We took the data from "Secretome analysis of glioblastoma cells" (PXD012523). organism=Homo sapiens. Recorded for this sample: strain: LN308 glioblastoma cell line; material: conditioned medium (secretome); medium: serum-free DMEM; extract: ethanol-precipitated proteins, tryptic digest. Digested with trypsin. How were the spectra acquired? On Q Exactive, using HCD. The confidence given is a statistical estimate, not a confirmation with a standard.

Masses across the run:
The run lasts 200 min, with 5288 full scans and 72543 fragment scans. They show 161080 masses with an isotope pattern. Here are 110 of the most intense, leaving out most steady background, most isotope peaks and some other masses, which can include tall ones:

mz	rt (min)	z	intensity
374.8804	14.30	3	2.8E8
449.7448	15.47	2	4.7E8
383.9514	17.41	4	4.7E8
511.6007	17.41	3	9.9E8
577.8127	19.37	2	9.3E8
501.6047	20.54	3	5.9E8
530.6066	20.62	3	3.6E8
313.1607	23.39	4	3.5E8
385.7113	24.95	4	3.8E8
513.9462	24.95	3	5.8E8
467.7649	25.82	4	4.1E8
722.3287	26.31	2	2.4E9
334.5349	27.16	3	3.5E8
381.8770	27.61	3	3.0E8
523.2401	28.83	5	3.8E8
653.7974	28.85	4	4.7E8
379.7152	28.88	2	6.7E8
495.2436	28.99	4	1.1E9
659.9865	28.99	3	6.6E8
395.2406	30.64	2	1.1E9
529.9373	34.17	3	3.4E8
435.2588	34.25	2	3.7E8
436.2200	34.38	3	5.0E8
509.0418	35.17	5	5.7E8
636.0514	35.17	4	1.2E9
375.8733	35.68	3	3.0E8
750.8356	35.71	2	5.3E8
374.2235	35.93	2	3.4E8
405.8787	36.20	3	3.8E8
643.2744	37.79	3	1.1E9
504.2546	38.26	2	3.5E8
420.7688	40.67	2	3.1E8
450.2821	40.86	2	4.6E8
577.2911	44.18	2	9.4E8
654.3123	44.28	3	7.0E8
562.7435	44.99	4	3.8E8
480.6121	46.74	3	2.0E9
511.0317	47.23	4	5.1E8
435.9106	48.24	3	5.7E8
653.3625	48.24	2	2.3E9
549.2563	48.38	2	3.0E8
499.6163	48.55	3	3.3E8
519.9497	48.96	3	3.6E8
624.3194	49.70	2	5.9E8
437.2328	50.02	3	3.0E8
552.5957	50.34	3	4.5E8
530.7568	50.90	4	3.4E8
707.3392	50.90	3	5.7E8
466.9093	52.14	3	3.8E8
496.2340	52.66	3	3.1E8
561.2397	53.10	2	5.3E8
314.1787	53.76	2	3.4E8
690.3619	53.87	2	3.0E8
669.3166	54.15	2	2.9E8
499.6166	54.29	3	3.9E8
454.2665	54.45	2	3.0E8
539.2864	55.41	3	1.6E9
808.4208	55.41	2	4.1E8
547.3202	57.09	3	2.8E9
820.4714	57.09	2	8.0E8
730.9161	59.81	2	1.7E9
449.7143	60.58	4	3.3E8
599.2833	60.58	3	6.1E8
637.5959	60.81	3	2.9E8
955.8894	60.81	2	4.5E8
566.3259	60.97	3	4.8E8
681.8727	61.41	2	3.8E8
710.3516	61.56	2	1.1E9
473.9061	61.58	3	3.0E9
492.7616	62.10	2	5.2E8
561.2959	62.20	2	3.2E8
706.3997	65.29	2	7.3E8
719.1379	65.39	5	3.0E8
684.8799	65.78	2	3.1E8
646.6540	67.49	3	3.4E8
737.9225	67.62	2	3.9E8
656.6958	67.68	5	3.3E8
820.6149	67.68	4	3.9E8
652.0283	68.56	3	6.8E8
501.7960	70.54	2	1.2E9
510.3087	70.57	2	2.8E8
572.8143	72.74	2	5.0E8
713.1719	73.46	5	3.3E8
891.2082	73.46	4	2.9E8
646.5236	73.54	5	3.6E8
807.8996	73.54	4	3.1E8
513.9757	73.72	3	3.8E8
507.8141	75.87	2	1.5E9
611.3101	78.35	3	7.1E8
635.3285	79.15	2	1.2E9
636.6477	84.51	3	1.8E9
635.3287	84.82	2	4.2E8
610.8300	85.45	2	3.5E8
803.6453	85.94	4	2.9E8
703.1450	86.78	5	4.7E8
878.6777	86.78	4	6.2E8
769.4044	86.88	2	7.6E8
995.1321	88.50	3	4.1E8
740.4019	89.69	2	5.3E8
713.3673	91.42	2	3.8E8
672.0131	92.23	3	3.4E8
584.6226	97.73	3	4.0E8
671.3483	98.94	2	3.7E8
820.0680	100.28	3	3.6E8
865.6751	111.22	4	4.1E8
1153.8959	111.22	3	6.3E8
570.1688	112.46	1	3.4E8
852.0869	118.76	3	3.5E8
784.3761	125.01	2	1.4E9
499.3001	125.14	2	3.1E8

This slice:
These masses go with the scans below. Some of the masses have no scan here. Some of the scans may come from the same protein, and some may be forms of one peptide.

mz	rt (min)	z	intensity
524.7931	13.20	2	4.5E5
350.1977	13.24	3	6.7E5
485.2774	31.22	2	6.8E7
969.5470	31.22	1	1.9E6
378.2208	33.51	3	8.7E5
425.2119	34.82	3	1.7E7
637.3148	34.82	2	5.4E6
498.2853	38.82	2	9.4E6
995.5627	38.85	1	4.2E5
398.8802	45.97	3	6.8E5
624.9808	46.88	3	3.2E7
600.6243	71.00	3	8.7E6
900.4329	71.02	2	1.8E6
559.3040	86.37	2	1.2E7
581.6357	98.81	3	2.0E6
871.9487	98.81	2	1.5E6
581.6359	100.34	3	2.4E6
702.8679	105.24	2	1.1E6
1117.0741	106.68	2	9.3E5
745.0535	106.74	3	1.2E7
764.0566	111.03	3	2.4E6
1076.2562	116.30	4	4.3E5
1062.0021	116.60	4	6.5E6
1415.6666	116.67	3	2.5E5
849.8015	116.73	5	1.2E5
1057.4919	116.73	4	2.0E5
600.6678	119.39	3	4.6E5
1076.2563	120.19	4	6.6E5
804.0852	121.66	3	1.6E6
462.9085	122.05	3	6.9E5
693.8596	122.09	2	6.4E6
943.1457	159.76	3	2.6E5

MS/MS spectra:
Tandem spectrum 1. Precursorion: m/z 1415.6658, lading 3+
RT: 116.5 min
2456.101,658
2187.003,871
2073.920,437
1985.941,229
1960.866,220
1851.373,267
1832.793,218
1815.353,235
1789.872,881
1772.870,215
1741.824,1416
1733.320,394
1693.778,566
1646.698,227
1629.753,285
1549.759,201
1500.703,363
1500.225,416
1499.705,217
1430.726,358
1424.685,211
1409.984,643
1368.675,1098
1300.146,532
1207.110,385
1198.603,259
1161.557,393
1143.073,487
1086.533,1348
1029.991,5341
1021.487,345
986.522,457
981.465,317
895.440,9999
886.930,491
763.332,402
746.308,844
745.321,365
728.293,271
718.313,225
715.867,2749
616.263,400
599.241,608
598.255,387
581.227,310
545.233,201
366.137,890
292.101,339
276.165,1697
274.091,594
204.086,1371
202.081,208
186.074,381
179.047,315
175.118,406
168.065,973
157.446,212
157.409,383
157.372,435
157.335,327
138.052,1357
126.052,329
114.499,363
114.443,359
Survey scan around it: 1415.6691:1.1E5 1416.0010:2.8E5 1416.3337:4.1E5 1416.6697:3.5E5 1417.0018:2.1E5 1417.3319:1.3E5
Ions assigned: 175.118 = y1 | 202.081 = b2 | 276.165 = y2 | 545.233 = b6 | 598.255 = b7-H2O | 599.241 = b7-NH3 | 616.263 = b7 | 715.867 = y13²⁺ | 745.321 = b8-H2O | 746.308 = b8-NH3 | 763.332 = b8 | 886.930 = y16-NH3²⁺ | 895.440 = y16²⁺ | 981.465 = y18²⁺ | 986.522 = y9 | 1021.487 = y19-NH3²⁺ | 1029.991 = y19²⁺ | 1086.533 = y20²⁺ | 1143.073 = y21²⁺ | 1198.603 = y22-NH3²⁺ | 1207.110 = y22²⁺ | 1300.146 = y23²⁺ | 1368.675 = y24²⁺ | 1409.984 = precursor-NH3³⁺ | 1430.726 = y13 | 1499.705 = y26²⁺ | 1646.698 = b15 | 1733.320 = y30-NH3²⁺ | 1741.824 = y30²⁺ | 1772.870 = y16-NH3 | 1789.872 = y16 | 1815.353 = y31²⁺ | 1832.793 = b16 | 2073.920 = b18 | 2187.003 = b19 | 2456.101 = b22
Suggested sequence: SNTGGQAFPQC[Carbamidomethyl]VFDHWQILPGDPFDNSSRPSQVVAETR
Confidence: strong, 90%

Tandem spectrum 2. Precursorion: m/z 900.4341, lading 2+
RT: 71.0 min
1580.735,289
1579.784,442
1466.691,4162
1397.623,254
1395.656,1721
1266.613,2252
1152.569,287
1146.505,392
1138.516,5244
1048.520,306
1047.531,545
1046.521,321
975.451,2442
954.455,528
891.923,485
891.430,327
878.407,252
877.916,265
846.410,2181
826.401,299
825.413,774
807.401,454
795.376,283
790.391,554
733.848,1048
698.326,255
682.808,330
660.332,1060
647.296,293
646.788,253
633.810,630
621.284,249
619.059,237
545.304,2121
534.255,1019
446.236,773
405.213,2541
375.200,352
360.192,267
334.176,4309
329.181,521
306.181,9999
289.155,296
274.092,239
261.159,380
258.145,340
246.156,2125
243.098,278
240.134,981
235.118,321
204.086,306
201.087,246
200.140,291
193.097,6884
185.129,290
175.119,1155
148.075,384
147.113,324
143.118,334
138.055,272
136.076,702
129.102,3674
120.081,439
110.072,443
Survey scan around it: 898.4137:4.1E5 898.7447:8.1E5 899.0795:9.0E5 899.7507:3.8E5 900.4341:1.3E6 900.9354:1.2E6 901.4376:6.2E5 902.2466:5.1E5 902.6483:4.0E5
Ions assigned: 136.076 = imm. Y | 175.119 = y1 | 185.129 = int LA | 193.097 = a1 | 201.087 = int AE | 240.134 = int EK-H2O | 246.156 = y2 | 258.145 = int EK | 306.181 = a2 | 329.181 = int AEK | 334.176 = b2 | 375.200 = y3 | 405.213 = b3 | 446.236 = y4 | 534.255 = b4 | 545.304 = y5 | 633.810 = y10²⁺ | 660.332 = y6 | 698.326 = y11²⁺ | 733.848 = y12²⁺ | 790.391 = y13²⁺ | 807.401 = b6-H2O | 825.413 = b6 | 846.410 = y7 | 891.430 = precursor-H2O²⁺ | 891.923 = precursor-NH3²⁺ | 954.455 = b7 | 975.451 = y8 | 1138.516 = y9 | 1266.613 = y10 | 1395.656 = y11 | 1466.691 = y12 | 1579.784 = y13
Suggested sequence: [Carbamidomethyl]-YLAEKYEWDVAEAR
Confidence: strong, 85%

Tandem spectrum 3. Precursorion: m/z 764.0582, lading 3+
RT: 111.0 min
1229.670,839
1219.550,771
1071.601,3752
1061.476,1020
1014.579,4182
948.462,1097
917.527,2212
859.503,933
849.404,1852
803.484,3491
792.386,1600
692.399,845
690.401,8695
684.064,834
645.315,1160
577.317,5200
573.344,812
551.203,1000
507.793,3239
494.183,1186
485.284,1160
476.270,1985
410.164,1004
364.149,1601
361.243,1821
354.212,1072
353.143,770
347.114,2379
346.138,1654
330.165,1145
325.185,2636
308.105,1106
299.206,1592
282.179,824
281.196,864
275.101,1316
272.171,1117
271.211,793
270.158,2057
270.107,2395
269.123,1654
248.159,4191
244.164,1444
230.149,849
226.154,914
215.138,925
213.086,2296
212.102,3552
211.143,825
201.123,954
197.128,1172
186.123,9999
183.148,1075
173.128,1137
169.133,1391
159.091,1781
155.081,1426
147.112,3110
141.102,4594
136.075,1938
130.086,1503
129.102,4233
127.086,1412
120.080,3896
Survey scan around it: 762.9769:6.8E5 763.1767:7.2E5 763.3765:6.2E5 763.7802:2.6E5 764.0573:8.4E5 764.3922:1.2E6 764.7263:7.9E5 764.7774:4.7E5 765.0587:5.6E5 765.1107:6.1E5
Ions assigned: 120.080 = imm. F | 127.086 = int GP-CO | 129.102 = y1-H2O | 130.086 = y1-NH3 | 141.102 = b2-H2O²⁺ | 147.112 = y1 | 155.081 = int GP | 159.091 = imm. W | 186.123 = b1 | 197.128 = int LT-H2O | 212.102 = int PN | 213.086 = int PD | 215.138 = int LT | 230.149 = y2-H2O | 248.159 = y2 | 269.123 = int GPN | 270.107 = int GPD | 271.211 = a2 | 281.196 = b2-H2O | 282.179 = b2-NH3 | 299.206 = b2 | 308.105 = int C[Carbamidomethyl]F | 325.185 = int PNI | 330.165 = int LTD | 347.114 = int WC[Carbamidomethyl] | 361.243 = y3 | 476.270 = y4 | 485.284 = b3 | 494.183 = int WC[Carbamidomethyl]F | 507.793 = y9²⁺ | 551.203 = int WC[Carbamidomethyl]FG | 577.317 = y5 | 645.315 = b4 | 690.401 = y6 | 792.386 = b5 | 803.484 = y7 | 849.404 = b6 | 917.527 = y8 | 1014.579 = y9 | 1061.476 = b8 | 1071.601 = y10 | 1219.550 = b10 | 1229.670 = y12
Suggested sequence: [Carbamidomethyl]-KIWC[Carbamidomethyl]FGPDGTGPNILTDITK
Confidence: strong, 85%

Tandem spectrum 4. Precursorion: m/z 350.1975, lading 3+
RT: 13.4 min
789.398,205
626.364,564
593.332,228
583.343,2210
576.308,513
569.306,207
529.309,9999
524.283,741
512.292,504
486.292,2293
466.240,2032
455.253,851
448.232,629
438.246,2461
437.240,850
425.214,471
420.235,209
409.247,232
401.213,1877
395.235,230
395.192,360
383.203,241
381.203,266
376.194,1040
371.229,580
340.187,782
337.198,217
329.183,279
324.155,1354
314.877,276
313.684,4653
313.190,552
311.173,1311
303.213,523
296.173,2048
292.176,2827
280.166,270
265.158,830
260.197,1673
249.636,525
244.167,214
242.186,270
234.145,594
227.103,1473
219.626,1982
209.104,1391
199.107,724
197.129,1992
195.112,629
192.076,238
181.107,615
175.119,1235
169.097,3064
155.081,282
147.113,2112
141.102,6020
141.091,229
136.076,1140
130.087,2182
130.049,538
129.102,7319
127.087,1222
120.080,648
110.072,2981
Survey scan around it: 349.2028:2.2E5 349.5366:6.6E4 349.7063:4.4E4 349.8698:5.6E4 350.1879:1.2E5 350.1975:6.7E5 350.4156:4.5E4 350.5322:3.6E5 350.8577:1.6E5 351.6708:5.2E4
Ions assigned: 110.072 = imm. H | 129.102 = y1-H2O | 130.049 = b1 | 130.087 = y1-NH3 | 147.113 = y1 | 242.186 = y2-H2O | 260.197 = y2 | 292.176 = y5²⁺ | 311.173 = b3-H2O | 324.155 = int PPE | 329.183 = b3 | 337.198 = int KAH | 340.187 = int PEL | 371.229 = y3-H2O | 437.240 = int PPEL | 438.246 = a4 | 448.232 = b4-H2O | 466.240 = b4 | 486.292 = y4 | 583.343 = y5 | 789.398 = b7
Suggested sequence: [Acetyl]-SKAHPPELK
Confidence: very strong, 99%

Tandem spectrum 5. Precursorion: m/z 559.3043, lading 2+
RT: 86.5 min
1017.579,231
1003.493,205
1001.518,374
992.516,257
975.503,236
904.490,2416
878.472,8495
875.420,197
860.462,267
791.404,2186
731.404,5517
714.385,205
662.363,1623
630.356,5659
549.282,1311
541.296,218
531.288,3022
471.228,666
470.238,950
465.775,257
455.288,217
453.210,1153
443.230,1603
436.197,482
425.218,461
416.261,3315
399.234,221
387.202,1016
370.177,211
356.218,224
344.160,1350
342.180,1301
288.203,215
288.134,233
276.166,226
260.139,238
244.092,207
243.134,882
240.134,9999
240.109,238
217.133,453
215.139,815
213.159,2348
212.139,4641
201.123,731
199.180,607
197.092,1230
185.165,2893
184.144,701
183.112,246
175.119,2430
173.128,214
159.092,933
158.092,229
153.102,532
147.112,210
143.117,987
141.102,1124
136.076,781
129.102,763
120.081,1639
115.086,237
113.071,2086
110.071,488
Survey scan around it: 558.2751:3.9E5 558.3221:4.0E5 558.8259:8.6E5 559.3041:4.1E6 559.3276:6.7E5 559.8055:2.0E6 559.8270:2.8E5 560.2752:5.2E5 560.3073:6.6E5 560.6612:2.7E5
Ions assigned: 120.081 = imm. F | 158.092 = y1-NH3 | 173.128 = int TV-CO | 175.119 = y1 | 183.112 = int TV-H2O | 201.123 = int TV | 212.139 = a2 | 240.134 = b2 | 244.092 = int DQ | 288.203 = y2 | 370.177 = b3-NH3 | 387.202 = b3 | 399.234 = y3-NH3 | 416.261 = y3 | 470.238 = b4-H2O | 471.228 = b4-NH3 | 531.288 = y4 | 630.356 = y5 | 731.404 = y6 | 860.462 = y7-H2O | 878.472 = y7 | 992.516 = y8
Suggested sequence: [Delta:H(2)C(2)]-VNFTVDQIR
Confidence: strong, 85%

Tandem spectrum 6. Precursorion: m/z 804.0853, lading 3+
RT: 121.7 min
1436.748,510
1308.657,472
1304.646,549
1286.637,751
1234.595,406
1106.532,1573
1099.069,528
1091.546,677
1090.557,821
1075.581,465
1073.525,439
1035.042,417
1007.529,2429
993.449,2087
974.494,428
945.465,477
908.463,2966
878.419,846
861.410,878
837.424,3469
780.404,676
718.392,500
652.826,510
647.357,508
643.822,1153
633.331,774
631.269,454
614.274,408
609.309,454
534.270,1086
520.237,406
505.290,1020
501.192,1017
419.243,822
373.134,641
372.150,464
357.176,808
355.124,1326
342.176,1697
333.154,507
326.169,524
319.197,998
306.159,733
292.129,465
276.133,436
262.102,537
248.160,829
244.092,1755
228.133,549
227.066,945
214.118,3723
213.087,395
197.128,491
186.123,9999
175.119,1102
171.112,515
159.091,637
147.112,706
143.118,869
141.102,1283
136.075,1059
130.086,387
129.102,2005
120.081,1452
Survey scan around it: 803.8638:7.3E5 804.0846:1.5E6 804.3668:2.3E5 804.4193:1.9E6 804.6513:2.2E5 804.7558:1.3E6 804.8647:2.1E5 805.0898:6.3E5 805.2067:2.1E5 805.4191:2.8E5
Ions assigned: 120.081 = imm. F | 129.102 = y1-H2O | 130.086 = y1-NH3 | 136.075 = imm. Y | 143.118 = int VA-CO | 147.112 = y1 | 159.091 = imm. W | 171.112 = int VA | 186.123 = a2 | 214.118 = b2 | 228.133 = int VQ | 244.092 = int NE | 248.160 = y2 | 276.133 = int FQ | 292.129 = int QY | 319.197 = y3 | 333.154 = int GFQ | 342.176 = b3 | 357.176 = int LNE | 520.237 = int YLNE | 609.309 = b10²⁺ | 633.331 = y5 | 643.822 = b11-H2O²⁺ | 652.826 = b11²⁺ | 780.404 = y6 | 837.424 = y7 | 861.410 = b7 | 908.463 = y8 | 974.494 = b8 | 1007.529 = y9 | 1035.042 = y18²⁺ | 1073.525 = b19-NH3²⁺ | 1090.557 = y19-NH3²⁺ | 1099.069 = y19²⁺ | 1286.637 = b11-H2O | 1304.646 = b11 | 1308.657 = y12 | 1436.748 = y13
Suggested sequence: [Carbamidomethyl]-GVQYLNEIKDSVVAGFQWATK
Confidence: moderate, 70%

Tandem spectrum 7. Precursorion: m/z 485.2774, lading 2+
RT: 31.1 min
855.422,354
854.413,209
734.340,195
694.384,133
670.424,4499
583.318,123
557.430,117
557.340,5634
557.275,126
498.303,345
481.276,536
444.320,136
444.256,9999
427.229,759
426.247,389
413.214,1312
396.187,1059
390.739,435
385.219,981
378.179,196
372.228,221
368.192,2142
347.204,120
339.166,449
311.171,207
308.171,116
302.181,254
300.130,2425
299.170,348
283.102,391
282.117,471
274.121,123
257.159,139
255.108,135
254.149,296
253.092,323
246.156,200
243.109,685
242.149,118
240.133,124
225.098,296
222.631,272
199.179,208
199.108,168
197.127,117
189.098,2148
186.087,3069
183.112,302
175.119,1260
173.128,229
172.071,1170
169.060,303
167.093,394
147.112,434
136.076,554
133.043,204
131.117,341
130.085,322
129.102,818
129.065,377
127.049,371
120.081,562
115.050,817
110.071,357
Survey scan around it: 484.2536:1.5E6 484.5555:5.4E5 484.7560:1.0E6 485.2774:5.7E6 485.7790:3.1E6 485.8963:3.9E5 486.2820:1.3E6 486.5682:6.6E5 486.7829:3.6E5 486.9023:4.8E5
Ions assigned: 115.050 = b2 | 172.071 = b3 | 175.119 = y1 | 186.087 = int GQ | 199.108 = int PT | 242.149 = int QI | 243.109 = int GGQ | 246.156 = y2 | 282.117 = b4-H2O | 283.102 = b4-NH3 | 299.170 = int GQI | 300.130 = b4 | 347.204 = y3 | 385.219 = a5 | 390.739 = y7-H2O²⁺ | 396.187 = b5-NH3 | 413.214 = b5 | 426.247 = y4-H2O | 427.229 = y4-NH3 | 444.256 = y4 | 557.340 = y5 | 670.424 = y6
Suggested sequence: GGGQIIPTAR
Confidence: very strong, 99%

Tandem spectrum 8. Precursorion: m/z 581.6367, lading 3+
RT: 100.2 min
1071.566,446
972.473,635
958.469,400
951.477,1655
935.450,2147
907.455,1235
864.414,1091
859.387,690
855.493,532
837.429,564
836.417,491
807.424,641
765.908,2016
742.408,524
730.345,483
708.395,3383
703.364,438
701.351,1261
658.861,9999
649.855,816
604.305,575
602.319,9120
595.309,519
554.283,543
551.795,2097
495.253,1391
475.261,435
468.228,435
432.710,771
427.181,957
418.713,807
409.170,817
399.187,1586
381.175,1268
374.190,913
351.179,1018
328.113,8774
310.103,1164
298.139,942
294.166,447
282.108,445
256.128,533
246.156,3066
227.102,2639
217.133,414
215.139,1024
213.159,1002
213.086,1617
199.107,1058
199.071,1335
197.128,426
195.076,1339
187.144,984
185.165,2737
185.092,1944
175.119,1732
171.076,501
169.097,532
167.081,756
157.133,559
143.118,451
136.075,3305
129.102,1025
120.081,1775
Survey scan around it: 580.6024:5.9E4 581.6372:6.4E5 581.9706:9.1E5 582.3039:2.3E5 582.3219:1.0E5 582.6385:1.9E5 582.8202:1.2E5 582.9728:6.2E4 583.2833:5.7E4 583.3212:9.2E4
Ions assigned: 175.119 = y1 | 185.092 = a2 | 185.165 = int VL-CO | 187.144 = int LT-CO | 195.076 = b2-H2O | 197.128 = int LT-H2O | 213.086 = b2 | 213.159 = int VL | 215.139 = int LT | 246.156 = y2 | 310.103 = b3-H2O | 328.113 = b3 | 374.190 = y6²⁺ | 399.187 = a4 | 409.170 = b4-H2O | 427.181 = b4 | 495.253 = y8²⁺ | 551.795 = y9²⁺ | 602.319 = y10²⁺ | 649.855 = y11-H2O²⁺ | 658.861 = y11²⁺ | 708.395 = y12²⁺ | 730.345 = y6-NH3 | 765.908 = y13²⁺ | 859.387 = y7-NH3 | 972.473 = y8-NH3
Suggested sequence: [Delta:H(2)C(2)]-EGDVLTLLESEREAR
Confidence: moderate, 80%

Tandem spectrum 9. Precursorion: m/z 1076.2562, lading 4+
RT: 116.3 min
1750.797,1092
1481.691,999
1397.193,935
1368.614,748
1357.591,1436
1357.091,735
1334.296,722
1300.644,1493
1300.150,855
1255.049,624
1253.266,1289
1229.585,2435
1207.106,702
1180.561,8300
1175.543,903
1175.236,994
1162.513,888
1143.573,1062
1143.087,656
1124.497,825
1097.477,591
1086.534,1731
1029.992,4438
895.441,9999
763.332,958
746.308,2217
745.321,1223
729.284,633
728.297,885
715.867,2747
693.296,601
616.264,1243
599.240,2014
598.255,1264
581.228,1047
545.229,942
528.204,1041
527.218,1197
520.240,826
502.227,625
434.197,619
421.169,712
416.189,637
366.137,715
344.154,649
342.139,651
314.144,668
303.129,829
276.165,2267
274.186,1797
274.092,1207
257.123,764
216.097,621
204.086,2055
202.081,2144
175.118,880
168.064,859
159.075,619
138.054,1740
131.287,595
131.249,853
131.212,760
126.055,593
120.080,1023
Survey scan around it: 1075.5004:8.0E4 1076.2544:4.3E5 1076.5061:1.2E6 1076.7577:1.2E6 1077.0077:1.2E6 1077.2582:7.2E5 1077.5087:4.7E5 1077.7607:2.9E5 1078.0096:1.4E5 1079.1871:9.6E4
Ions assigned: 120.080 = imm. F | 159.075 = int TG | 175.118 = y1 | 202.081 = b2 | 216.097 = int NT | 257.123 = int GQA | 276.165 = y2 | 303.129 = b3 | 314.144 = int GGQA | 342.139 = b4-H2O | 344.154 = int TGGQ | 527.218 = b6-H2O | 528.204 = b6-NH3 | 545.229 = b6 | 598.255 = b7-H2O | 599.240 = b7-NH3 | 616.264 = b7 | 715.867 = y13²⁺ | 745.321 = b8-H2O | 746.308 = b8-NH3 | 763.332 = b8 | 895.441 = y16²⁺ | 1029.992 = y19²⁺ | 1086.534 = y20²⁺ | 1143.087 = y21²⁺ | 1162.513 = b20-NH3²⁺ | 1180.561 = y30³⁺ | 1207.106 = y22²⁺ | 1229.585 = y31³⁺ | 1253.266 = y32³⁺ | 1300.150 = y23²⁺ | 1300.644 = y23²⁺ M+1 | 1397.193 = y24²⁺ | 1750.797 = b31²⁺
Suggested sequence: SNTGGQAFPQC[Carbamidomethyl]VFDH[Carbamidomethyl]WQILPGDPFDNSSRPSQVVAETR
Confidence: very weak, 35%

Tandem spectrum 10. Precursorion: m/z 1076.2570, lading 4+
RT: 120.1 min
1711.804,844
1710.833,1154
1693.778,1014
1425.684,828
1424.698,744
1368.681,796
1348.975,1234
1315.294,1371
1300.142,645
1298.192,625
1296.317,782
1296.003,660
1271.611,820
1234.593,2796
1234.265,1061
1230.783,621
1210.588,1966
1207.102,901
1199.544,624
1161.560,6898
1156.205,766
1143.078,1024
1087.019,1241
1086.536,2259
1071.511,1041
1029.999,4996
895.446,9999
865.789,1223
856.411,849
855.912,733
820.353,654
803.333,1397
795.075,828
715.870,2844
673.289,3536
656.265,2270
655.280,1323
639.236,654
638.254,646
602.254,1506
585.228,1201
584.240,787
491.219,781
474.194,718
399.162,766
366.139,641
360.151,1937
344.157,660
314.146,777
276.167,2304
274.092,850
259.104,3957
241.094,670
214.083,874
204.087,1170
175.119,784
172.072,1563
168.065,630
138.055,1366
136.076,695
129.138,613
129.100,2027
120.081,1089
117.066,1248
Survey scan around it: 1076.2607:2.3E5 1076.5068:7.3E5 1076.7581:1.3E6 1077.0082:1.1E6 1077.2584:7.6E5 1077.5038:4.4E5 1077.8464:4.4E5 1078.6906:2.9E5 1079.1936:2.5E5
Ions assigned: 117.066 = a1 | 120.081 = imm. F | 175.119 = y1 | 241.094 = b2-H2O | 259.104 = b2 | 276.167 = y2 | 314.146 = int GGQA | 344.157 = int TGGQ | 360.151 = b3 | 399.162 = b4-H2O | 474.194 = b5 | 584.240 = b6-H2O | 585.228 = b6-NH3 | 602.254 = b6 | 655.280 = b7-H2O | 656.265 = b7-NH3 | 673.289 = b7 | 715.870 = y13²⁺ | 803.333 = b8-NH3 | 820.353 = b8 | 895.446 = y16²⁺ | 1029.999 = y19²⁺ | 1086.536 = y20²⁺ | 1143.078 = y21²⁺ | 1161.560 = y30³⁺ | 1199.544 = b21²⁺ | 1207.102 = y22²⁺ | 1210.588 = y31³⁺ | 1234.265 = y32³⁺ | 1234.593 = y32³⁺ M+1 | 1300.142 = y23²⁺ | 1368.681 = y24²⁺
Suggested sequence: [Carbamidomethyl]-SNTGGQAFPQC[Carbamidomethyl]VFDHWQILPGDPFDNSSRPSQVVAETR
Confidence: very weak, 35%

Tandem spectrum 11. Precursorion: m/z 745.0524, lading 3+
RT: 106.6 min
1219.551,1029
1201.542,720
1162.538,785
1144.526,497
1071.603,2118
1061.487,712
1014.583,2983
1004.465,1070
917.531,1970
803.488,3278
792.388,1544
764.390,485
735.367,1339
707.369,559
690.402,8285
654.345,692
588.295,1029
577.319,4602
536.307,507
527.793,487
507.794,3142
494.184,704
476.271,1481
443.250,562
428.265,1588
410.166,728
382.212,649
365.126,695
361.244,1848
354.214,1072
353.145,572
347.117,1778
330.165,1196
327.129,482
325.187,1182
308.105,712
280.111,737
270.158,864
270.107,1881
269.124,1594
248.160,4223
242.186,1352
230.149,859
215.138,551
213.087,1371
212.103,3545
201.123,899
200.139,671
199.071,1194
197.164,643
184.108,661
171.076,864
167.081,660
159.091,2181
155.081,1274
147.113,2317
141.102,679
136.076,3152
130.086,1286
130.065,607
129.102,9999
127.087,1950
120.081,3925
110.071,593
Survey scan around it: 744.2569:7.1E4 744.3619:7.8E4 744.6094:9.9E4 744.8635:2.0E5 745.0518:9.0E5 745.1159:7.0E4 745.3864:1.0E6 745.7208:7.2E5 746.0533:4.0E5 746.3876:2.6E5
Relative to scan 3, this peptide measures about 57.02 Da lighter. The peaks in common include scan 3's y4, y5, y6, y7, y8, y9, y9²⁺ and y10. Shifted by that mass: scan 3's b2 to 242.186, b3 to 428.265, b4 to 588.295, b5 to 735.367, b6 to 792.388.
Ions assigned: 120.081 = imm. F | 127.087 = int GP-CO | 129.102 = y1-H2O | 130.086 = y1-NH3 | 147.113 = y1 | 155.081 = int GP | 159.091 = imm. W | 184.108 = int PN-CO | 212.103 = int PN | 213.087 = int PD | 215.138 = int LT | 230.149 = y2-H2O | 242.186 = b2 | 248.160 = y2 | 269.124 = int GPN | 270.107 = int GPD | 280.111 = int C[Carbamidomethyl]F-CO | 308.105 = int C[Carbamidomethyl]F | 325.187 = int PNI | 327.129 = int GPDG | 330.165 = int LTD | 347.117 = int WC[Carbamidomethyl] | 361.244 = y3 | 365.126 = int C[Carbamidomethyl]FG | 428.265 = b3 | 443.250 = int ILTD | 476.271 = y4 | 494.184 = int WC[Carbamidomethyl]F | 507.794 = y9²⁺ | 527.793 = y10-NH3²⁺ | 536.307 = y10²⁺ | 577.319 = y5 | 588.295 = b4 | 654.345 = int PNILTD | 690.402 = y6 | 707.369 = a5 | 735.367 = b5 | 764.390 = a6 | 792.388 = b6 | 803.488 = y7 | 917.531 = y8 | 1004.465 = b8 | 1014.583 = y9 | 1061.487 = b9 | 1071.603 = y10 | 1144.526 = b10-H2O | 1162.538 = b10 | 1201.542 = b11-H2O | 1219.551 = b11
Suggested sequence: KIWC[Carbamidomethyl]FGPDGTGPNILTDITK
Confidence: very strong, 99%

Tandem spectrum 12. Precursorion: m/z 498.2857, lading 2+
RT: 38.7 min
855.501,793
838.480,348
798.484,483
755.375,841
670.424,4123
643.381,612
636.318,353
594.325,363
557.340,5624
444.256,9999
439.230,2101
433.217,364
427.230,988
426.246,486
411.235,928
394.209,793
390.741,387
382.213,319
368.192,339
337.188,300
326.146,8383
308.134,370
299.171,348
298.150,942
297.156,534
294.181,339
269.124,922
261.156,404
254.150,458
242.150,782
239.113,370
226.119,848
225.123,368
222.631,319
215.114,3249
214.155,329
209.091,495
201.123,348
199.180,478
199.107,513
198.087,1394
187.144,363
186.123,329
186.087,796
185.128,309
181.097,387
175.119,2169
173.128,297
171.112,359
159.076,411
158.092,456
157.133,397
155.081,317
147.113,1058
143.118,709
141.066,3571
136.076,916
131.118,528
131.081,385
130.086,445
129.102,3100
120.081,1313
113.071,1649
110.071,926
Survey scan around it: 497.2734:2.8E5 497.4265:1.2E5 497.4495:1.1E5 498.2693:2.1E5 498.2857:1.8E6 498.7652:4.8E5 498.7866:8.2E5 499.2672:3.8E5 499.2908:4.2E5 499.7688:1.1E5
Compared with scan 7, this peptide measures about 26.02 Da heavier. Recurring here: scan 7's y1, y4, y5 and y6. Shifted by that mass: that scan's b2 to 141.066, b3 to 198.087, b4 to 326.146, b5 to 439.230.
Ions assigned: 113.071 = a2 | 141.066 = b2 | 158.092 = y1-NH3 | 171.112 = int PT-CO | 175.119 = y1 | 181.097 = int PT-H2O | 186.087 = int GQ | 198.087 = b3 | 199.107 = int PT | 214.155 = int QI-CO | 242.150 = int QI | 298.150 = a4 | 299.171 = int GQI | 308.134 = b4-H2O | 326.146 = b4 | 390.741 = y7-H2O²⁺ | 411.235 = a5 | 426.246 = y4-H2O | 427.230 = y4-NH3 | 439.230 = b5 | 444.256 = y4 | 557.340 = y5 | 670.424 = y6 | 798.484 = y7 | 838.480 = y8-NH3 | 855.501 = y8
Suggested sequence: [Delta:H(2)C(2)]-GGGQIIPTAR
Confidence: strong, 90%

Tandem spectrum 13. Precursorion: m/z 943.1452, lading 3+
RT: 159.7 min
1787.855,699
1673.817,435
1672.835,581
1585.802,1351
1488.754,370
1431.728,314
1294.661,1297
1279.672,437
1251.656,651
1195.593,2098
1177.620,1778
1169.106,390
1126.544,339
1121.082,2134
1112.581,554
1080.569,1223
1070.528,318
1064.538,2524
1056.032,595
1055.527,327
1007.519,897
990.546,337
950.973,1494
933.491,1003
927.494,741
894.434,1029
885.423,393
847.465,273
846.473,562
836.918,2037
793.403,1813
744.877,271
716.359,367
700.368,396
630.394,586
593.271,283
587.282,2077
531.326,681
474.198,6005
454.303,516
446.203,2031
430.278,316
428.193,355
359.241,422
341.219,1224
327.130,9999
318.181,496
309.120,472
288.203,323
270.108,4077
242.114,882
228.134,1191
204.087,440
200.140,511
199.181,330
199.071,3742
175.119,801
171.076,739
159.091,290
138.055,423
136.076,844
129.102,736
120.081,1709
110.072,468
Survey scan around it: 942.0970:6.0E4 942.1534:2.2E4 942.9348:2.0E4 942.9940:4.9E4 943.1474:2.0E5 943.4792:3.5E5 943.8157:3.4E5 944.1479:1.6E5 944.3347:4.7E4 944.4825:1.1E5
Ions assigned: 110.072 = imm. H | 120.081 = imm. F | 171.076 = a2 | 175.119 = y1 | 199.071 = b2 | 200.140 = int IN-CO | 228.134 = int IN | 242.114 = a3 | 270.108 = b3 | 288.203 = y2 | 309.120 = b4-H2O | 318.181 = int GFL | 327.130 = b4 | 341.219 = int LIN | 359.241 = y3 | 430.278 = y4 | 446.203 = a5 | 454.303 = int LINL | 474.198 = b5 | 531.326 = y5 | 587.282 = b6 | 630.394 = y6 | 700.368 = b7 | 716.359 = y13²⁺ | 744.877 = y14²⁺ | 793.403 = y15²⁺ | 836.918 = y16²⁺ | 846.473 = y8 | 885.423 = y17-H2O²⁺ | 894.434 = y17²⁺ | 927.494 = b9 | 933.491 = y9 | 950.973 = y18²⁺ | 1007.519 = y19²⁺ | 1055.527 = y20-H2O²⁺ | 1056.032 = y20-NH3²⁺ | 1064.538 = y20²⁺ | 1080.569 = y10 | 1121.082 = y21²⁺ | 1169.106 = y22-NH3²⁺ | 1177.620 = y22²⁺ | 1195.593 = y11 | 1279.672 = y24²⁺ | 1294.661 = y12 | 1431.728 = y13 | 1488.754 = y14 | 1585.802 = y15 | 1672.835 = y16 | 1787.855 = y17
Suggested sequence: [Delta:H(2)C(2)]-DGAGFLINLIDSPGHVDFSSEVTAALR
Confidence: strong, 90%

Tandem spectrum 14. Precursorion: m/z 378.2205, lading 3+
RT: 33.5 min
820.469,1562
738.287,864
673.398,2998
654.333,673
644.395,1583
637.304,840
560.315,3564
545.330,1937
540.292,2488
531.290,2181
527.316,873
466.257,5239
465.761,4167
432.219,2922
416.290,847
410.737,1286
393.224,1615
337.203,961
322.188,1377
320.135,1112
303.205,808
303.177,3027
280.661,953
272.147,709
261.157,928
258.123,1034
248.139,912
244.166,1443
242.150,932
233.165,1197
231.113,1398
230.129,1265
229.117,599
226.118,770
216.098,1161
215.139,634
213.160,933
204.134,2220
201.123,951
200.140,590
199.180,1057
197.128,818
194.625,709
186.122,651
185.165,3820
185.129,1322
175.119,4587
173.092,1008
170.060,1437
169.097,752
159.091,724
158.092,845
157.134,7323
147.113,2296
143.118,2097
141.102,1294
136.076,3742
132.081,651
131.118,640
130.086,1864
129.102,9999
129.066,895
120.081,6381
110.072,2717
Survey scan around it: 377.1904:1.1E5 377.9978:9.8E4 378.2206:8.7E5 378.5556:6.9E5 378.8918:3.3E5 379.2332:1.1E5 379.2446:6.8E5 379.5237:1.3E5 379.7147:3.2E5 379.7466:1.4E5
Ions assigned: 120.081 = imm. F | 157.134 = a2 | 158.092 = y1-NH3 | 175.119 = y1 | 185.129 = b2 | 242.150 = int LQ | 272.147 = y4-NH3²⁺ | 280.661 = y4²⁺ | 303.177 = y2 | 337.203 = y5²⁺ | 410.737 = y6²⁺ | 432.219 = y3 | 465.761 = y7-H2O²⁺ | 466.257 = y7-NH3²⁺ | 560.315 = y4 | 673.398 = y5 | 820.469 = y6
Suggested sequence: ALQFLKEQR
Confidence: very strong, 99%

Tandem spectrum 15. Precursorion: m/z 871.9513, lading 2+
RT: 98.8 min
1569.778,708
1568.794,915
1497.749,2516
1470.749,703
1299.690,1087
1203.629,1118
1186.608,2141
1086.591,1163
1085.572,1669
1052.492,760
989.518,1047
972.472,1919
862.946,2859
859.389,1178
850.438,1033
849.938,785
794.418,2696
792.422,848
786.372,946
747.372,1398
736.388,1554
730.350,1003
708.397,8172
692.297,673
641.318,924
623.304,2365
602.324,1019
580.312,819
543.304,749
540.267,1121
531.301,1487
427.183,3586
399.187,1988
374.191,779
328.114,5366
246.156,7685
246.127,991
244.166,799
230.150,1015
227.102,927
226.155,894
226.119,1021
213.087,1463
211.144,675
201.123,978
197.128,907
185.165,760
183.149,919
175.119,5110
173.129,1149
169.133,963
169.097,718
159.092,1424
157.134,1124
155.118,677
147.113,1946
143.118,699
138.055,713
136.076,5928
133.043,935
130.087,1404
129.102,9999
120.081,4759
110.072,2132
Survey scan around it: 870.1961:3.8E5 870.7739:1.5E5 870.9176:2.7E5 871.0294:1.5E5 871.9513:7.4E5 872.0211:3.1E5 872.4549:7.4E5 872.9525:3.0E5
Ions assigned: 175.119 = y1 | 213.087 = b2 | 246.156 = y2 | 328.114 = b3 | 399.187 = a4 | 427.183 = b4 | 531.301 = y4 | 540.267 = b5 | 602.324 = y10²⁺ | 623.304 = b6-H2O | 641.318 = b6 | 708.397 = y12²⁺ | 730.350 = y6-NH3 | 736.388 = b7-H2O | 747.372 = y6 | 794.418 = y14²⁺ | 859.389 = y7-NH3 | 862.946 = precursor-H2O²⁺ | 972.472 = y8-NH3 | 1085.572 = y9-NH3 | 1186.608 = y10-NH3 | 1203.629 = y10 | 1299.690 = y11-NH3 | 1497.749 = b13 | 1568.794 = b14
Suggested sequence: [Delta:H(2)C(2)]-EGDVLTLLESEREAR
Confidence: strong, 90%

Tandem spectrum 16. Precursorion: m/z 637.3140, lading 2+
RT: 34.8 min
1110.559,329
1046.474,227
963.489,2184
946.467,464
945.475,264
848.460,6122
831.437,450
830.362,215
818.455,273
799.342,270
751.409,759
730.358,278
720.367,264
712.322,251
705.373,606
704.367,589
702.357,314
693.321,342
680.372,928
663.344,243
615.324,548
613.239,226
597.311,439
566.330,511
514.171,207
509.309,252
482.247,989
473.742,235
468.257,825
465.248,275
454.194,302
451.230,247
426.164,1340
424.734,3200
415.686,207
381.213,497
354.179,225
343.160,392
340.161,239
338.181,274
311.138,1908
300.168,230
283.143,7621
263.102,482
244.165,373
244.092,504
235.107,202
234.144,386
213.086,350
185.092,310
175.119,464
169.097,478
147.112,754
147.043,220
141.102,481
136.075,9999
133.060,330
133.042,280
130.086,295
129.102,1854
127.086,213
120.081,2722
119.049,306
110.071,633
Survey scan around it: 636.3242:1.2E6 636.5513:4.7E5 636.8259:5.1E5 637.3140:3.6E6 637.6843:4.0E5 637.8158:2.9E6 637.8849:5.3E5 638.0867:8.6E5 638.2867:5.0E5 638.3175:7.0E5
Ions assigned: 120.081 = imm. F | 129.102 = y1-H2O | 130.086 = y1-NH3 | 136.075 = imm. Y | 141.102 = int PA-CO | 147.112 = y1 | 169.097 = int PA | 185.092 = int DP-CO | 213.086 = int DP | 234.144 = y2 | 235.107 = int FS | 263.102 = int FD | 283.143 = a2 | 300.168 = int NGK | 311.138 = b2 | 340.161 = int PANG | 381.213 = y3 | 424.734 = y8²⁺ | 426.164 = b3 | 468.257 = int PANGK | 482.247 = y9²⁺ | 509.309 = y4 | 566.330 = y5 | 615.324 = int PANGKF | 663.344 = y6-NH3 | 680.372 = y6 | 751.409 = y7 | 831.437 = y8-NH3 | 848.460 = y8 | 945.475 = y9-H2O | 946.467 = y9-NH3 | 963.489 = y9 | 1110.559 = y10
Suggested sequence: YFDPANGKFSK
Confidence: very strong, 99%

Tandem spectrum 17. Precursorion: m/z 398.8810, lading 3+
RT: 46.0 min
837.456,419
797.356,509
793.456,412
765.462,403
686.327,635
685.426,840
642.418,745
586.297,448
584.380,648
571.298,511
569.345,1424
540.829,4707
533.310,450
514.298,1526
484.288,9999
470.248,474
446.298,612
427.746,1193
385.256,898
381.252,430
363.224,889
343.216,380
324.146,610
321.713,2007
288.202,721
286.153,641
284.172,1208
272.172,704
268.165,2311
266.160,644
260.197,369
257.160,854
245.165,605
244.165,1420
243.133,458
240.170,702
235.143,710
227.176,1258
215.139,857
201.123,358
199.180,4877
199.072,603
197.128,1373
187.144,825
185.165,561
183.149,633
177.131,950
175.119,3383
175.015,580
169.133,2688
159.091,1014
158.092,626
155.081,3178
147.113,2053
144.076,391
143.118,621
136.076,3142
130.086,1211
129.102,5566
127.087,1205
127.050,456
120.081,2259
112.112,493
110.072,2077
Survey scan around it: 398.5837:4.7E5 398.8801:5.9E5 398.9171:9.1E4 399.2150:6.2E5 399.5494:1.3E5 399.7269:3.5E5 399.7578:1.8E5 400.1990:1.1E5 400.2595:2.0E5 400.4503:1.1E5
Ions assigned: 110.072 = imm. H | 127.087 = a2 | 129.102 = y1-H2O | 130.086 = y1-NH3 | 147.113 = y1 | 155.081 = b2 | 159.091 = imm. W | 240.170 = a3 | 266.160 = y2-H2O | 268.165 = b3 | 284.172 = y2 | 286.153 = y4²⁺ | 381.252 = b4 | 470.248 = y3 | 571.298 = y4 | 686.327 = y5 | 797.356 = y6-NH3
Suggested sequence: [Delta:H(2)C(2)]-AGIIQDTWHK
Confidence: strong, 85%

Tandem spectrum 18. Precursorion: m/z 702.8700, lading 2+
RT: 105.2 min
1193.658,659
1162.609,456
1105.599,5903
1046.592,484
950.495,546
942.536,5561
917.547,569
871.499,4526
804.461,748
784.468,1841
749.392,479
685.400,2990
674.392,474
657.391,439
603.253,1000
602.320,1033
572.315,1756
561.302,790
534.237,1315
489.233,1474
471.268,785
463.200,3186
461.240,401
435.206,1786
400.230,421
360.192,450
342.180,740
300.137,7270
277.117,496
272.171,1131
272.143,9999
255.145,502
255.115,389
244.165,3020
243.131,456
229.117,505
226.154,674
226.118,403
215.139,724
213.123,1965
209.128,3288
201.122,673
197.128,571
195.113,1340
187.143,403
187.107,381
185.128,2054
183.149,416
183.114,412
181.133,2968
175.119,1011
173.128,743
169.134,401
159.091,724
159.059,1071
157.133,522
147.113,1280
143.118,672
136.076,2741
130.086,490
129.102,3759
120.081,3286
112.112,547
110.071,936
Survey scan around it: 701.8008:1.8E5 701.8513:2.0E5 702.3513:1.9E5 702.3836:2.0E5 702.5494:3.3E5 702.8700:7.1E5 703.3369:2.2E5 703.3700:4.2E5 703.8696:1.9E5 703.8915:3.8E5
Ions assigned: 136.076 = imm. Y | 159.059 = a1 | 175.119 = y1 | 187.107 = int SV | 187.143 = int LT-CO | 197.128 = int LT-H2O | 215.139 = int LT | 226.118 = int QP | 255.145 = y2-NH3 | 272.143 = a2 | 272.171 = y2 | 300.137 = b2 | 400.230 = y3 | 435.206 = a3 | 463.200 = b3 | 471.268 = y4 | 534.237 = b4 | 572.315 = y5 | 603.253 = b5-H2O | 685.400 = y6 | 784.468 = y7 | 871.499 = y8 | 942.536 = y9 | 1105.599 = y10
Suggested sequence: [Delta:H(2)C(2)]-C[Carbamidomethyl]LYASVLTAQPR
Confidence: strong, 85%

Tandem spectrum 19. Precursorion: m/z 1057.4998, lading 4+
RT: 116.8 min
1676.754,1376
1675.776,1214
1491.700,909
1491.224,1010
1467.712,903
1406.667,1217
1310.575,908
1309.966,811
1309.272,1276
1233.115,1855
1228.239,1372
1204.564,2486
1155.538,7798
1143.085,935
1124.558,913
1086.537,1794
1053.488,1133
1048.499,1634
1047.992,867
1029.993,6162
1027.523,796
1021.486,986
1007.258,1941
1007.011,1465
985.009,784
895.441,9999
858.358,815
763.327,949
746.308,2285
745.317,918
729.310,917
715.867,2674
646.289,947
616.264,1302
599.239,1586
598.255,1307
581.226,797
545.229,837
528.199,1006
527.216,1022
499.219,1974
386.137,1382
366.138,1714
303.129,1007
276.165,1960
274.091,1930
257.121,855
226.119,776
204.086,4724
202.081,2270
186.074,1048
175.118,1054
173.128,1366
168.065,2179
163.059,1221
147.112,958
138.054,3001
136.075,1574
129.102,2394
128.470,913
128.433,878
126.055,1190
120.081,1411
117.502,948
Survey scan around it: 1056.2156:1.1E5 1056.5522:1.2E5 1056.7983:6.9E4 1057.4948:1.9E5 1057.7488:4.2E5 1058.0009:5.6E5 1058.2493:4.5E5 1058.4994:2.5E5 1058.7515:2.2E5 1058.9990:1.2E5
Ions assigned: 120.081 = imm. F | 175.118 = y1 | 202.081 = b2 | 226.119 = int PQ | 257.121 = int GQA | 276.165 = y2 | 303.129 = b3 | 527.216 = b6-H2O | 528.199 = b6-NH3 | 545.229 = b6 | 598.255 = b7-H2O | 599.239 = b7-NH3 | 616.264 = b7 | 715.867 = y13²⁺ | 745.317 = b8-H2O | 746.308 = b8-NH3 | 763.327 = b8 | 895.441 = y16²⁺ | 1021.486 = y19-NH3²⁺ | 1029.993 = y19²⁺ | 1086.537 = y20²⁺ | 1143.085 = y21²⁺ | 1155.538 = y30³⁺ | 1204.564 = y31³⁺ | 1228.239 = y32³⁺ | 1675.776 = y15-NH3
Suggested sequence: SNTGGQAFPQC[Carbamidomethyl]VFD[Dehydrated]HWQILPGDPFDNSSRPSQVVAETR
Confidence: very weak, 30%

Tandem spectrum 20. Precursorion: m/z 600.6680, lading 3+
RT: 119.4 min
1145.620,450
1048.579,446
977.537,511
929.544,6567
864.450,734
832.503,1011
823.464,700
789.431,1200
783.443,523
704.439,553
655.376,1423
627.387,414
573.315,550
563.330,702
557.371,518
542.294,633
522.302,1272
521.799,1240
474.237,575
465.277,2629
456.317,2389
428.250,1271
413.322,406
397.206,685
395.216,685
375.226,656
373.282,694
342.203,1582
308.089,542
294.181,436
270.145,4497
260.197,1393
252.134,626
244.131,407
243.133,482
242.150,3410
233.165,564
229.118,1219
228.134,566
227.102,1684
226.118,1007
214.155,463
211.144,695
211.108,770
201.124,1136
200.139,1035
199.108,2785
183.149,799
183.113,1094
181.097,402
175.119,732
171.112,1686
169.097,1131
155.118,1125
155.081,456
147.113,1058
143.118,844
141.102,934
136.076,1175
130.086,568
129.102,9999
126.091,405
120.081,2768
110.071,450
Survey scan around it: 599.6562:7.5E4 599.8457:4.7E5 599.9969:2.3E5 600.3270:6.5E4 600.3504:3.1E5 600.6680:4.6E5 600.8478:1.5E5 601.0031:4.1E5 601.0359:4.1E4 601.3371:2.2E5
Ions assigned: 120.081 = imm. F | 200.139 = a2 | 228.134 = b2 | 260.197 = y2 | 375.226 = y3 | 542.294 = b5 | 573.315 = y10²⁺ | 627.387 = a6 | 655.376 = b6 | 823.464 = b8 | 864.450 = y7 | 977.537 = y8 | 1048.579 = y9 | 1145.620 = y10
Suggested sequence: [Carbamidomethyl]-GLKEGIPALDNFLDKL
Confidence: weak, 60%
Other contenders: GLK[Carbamidomethyl]EGIPALDNFLDKL (very weak, 10%)
The site of the modification is ambiguous.

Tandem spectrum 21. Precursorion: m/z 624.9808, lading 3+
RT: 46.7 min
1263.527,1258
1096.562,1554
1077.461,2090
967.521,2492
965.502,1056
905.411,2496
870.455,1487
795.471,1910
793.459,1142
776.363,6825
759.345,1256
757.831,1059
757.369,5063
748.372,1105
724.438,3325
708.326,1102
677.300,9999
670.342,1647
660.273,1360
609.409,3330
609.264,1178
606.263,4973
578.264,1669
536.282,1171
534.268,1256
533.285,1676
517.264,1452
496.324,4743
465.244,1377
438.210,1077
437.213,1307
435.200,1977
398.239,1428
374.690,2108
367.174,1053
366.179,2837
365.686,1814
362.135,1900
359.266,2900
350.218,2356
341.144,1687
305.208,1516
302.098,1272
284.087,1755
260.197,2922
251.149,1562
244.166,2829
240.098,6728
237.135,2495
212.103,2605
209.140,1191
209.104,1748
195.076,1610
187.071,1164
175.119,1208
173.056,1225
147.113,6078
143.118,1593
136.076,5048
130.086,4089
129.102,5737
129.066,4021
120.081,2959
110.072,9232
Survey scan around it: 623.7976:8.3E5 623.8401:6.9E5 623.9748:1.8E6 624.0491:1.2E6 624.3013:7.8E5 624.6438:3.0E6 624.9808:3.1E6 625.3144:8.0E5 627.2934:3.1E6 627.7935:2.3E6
Ions assigned: 110.072 = imm. H | 120.081 = imm. F | 129.102 = y1-H2O | 130.086 = y1-NH3 | 136.076 = imm. Y | 147.113 = y1 | 209.104 = b2 | 305.208 = y5²⁺ | 350.218 = int VLH | 496.324 = y4 | 609.409 = y5 | 724.438 = y6 | 757.369 = b6 | 1263.527 = b10
Suggested sequence: HAQEKYDEFDLVLHK at M+1
Confidence: weak, 60%

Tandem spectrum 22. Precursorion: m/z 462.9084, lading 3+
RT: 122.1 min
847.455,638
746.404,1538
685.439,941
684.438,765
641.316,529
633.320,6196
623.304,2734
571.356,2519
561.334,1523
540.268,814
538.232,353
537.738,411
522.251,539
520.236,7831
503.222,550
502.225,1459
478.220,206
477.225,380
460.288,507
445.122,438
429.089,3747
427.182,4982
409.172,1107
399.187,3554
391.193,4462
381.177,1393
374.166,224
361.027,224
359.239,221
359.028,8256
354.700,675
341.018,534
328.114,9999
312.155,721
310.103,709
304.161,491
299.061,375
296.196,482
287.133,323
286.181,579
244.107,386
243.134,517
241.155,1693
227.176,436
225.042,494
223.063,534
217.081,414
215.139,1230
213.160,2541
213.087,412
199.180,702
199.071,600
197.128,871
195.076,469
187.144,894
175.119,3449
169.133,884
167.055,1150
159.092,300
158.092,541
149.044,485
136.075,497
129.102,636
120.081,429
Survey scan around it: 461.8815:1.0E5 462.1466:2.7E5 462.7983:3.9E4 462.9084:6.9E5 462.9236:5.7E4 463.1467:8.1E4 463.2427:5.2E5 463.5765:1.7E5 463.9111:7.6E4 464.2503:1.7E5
Against scan 15, the neutral mass is about 356.18 Da lighter. The peaks in common include scan 15's b2, b3, b4, b5, b6 and y1. Shifted by that mass: scan 15's y6 to 391.193 (y3 here), y10 to 847.455 (y7 here).
Ions assigned: 158.092 = y1-NH3 | 175.119 = y1 | 187.144 = int LT-CO | 195.076 = b2-H2O | 197.128 = int LT-H2O | 199.071 = int ES-H2O | 199.180 = int LL-CO | 213.087 = b2 | 213.160 = int VL | 215.139 = int LT | 217.081 = int ES | 227.176 = int LL | 243.134 = int LE | 287.133 = y2-NH3 | 304.161 = y2 | 310.103 = b3-H2O | 328.114 = b3 | 374.166 = y3-NH3 | 391.193 = y3 | 399.187 = a4 | 409.172 = b4-H2O | 427.182 = b4 | 502.225 = y4-H2O | 520.236 = y4 | 522.251 = b5-H2O | 540.268 = b5 | 623.304 = b6-H2O | 633.320 = y5 | 641.316 = b6 | 746.404 = y6 | 847.455 = y7
Suggested sequence: [Delta:H(2)C(2)]-EGDVLTLLESER
Confidence: strong, 85%

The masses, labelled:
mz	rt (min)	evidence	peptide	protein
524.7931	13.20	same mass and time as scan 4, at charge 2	[Acetyl]-SKAHPPELK	SNRPGP15 (or a close relative)
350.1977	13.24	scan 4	[Acetyl]-SKAHPPELK	SNRPGP15 (or a close relative)
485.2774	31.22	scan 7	GGGQIIPTAR	EEF2 (or a close relative)
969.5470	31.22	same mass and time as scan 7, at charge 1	GGGQIIPTAR	EEF2 (or a close relative)
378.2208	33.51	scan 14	ALQFLKEQR	SPTBN1 (or a close relative)
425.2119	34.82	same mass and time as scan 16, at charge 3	YFDPANGKFSK	EEF2
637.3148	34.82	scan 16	YFDPANGKFSK	EEF2
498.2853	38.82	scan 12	[Delta:H(2)C(2)]-GGGQIIPTAR	EEF2 (or a close relative)
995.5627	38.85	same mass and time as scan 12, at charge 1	[Delta:H(2)C(2)]-GGGQIIPTAR	EEF2 (or a close relative)
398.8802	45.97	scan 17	[Delta:H(2)C(2)]-AGIIQDTWHK	RRBP1
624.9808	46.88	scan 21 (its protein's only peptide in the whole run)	HAQEKYDEFDLVLHK at M+1 (uncertain)	NALF2, if the peptide is right (rests on one peptide)
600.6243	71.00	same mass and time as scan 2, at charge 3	[Carbamidomethyl]-YLAEKYEWDVAEAR	EEF2
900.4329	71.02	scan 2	[Carbamidomethyl]-YLAEKYEWDVAEAR	EEF2
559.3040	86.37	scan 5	[Delta:H(2)C(2)]-VNFTVDQIR	EEF2
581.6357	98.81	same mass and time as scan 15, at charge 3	[Delta:H(2)C(2)]-EGDVLTLLESEREAR	RPS28
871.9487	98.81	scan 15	[Delta:H(2)C(2)]-EGDVLTLLESEREAR	RPS28
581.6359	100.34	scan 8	[Delta:H(2)C(2)]-EGDVLTLLESEREAR (uncertain)	RPS28, if the peptide is right
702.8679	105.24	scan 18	[Delta:H(2)C(2)]-C[Carbamidomethyl]LYASVLTAQPR	EEF2
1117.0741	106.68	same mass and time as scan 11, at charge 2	KIWC[Carbamidomethyl]FGPDGTGPNILTDITK	EEF2
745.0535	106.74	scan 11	KIWC[Carbamidomethyl]FGPDGTGPNILTDITK	EEF2
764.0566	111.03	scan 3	[Carbamidomethyl]-KIWC[Carbamidomethyl]FGPDGTGPNILTDITK	EEF2
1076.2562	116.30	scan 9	SNTGGQAFPQC[Carbamidomethyl]VFDH[Carbamidomethyl]WQILPGDPFDNSSRPSQVVAETR (only a guess)	EEF2, if the peptide is right
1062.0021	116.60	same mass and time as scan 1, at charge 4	SNTGGQAFPQC[Carbamidomethyl]VFDHWQILPGDPFDNSSRPSQVVAETR	EEF2
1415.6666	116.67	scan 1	SNTGGQAFPQC[Carbamidomethyl]VFDHWQILPGDPFDNSSRPSQVVAETR	EEF2
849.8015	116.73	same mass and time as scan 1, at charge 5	SNTGGQAFPQC[Carbamidomethyl]VFDHWQILPGDPFDNSSRPSQVVAETR	EEF2
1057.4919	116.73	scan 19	SNTGGQAFPQC[Carbamidomethyl]VFD[Dehydrated]HWQILPGDPFDNSSRPSQVVAETR (only a guess)	EEF2, if the peptide is right
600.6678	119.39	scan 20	[Carbamidomethyl]-GLKEGIPALDNFLDKL (uncertain)	EEF2, if the peptide is right
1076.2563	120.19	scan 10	[Carbamidomethyl]-SNTGGQAFPQC[Carbamidomethyl]VFDHWQILPGDPFDNSSRPSQVVAETR (only a guess)	EEF2, if the peptide is right
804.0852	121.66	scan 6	[Carbamidomethyl]-GVQYLNEIKDSVVAGFQWATK (uncertain)	EEF2, if the peptide is right
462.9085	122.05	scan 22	[Delta:H(2)C(2)]-EGDVLTLLESER	RPS28
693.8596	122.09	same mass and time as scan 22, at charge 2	[Delta:H(2)C(2)]-EGDVLTLLESER	RPS28
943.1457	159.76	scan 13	[Delta:H(2)C(2)]-DGAGFLINLIDSPGHVDFSSEVTAALR	EEF2

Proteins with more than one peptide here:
- Scans 1, 2, 3, 5, 7, 11, 12, 13, 16 and 18: 8 peptides of Elongation factor 2 (EEF2, P13639). These scans cover residues 2-10, 94-120, 265-275, 634-667, 717-726, 728-739 and 802-839 of its 858 residues. 1 of the peptides could also come from a close relative. Scans 6, 9, 10, 19 and 20 may belong here too.
- Scans 15 and 22: 2 peptides of Small ribosomal subunit protein eS28 (RPS28, P62857). These scans cover residues 52-66 of its 69 residues. Scan 8 may belong here too.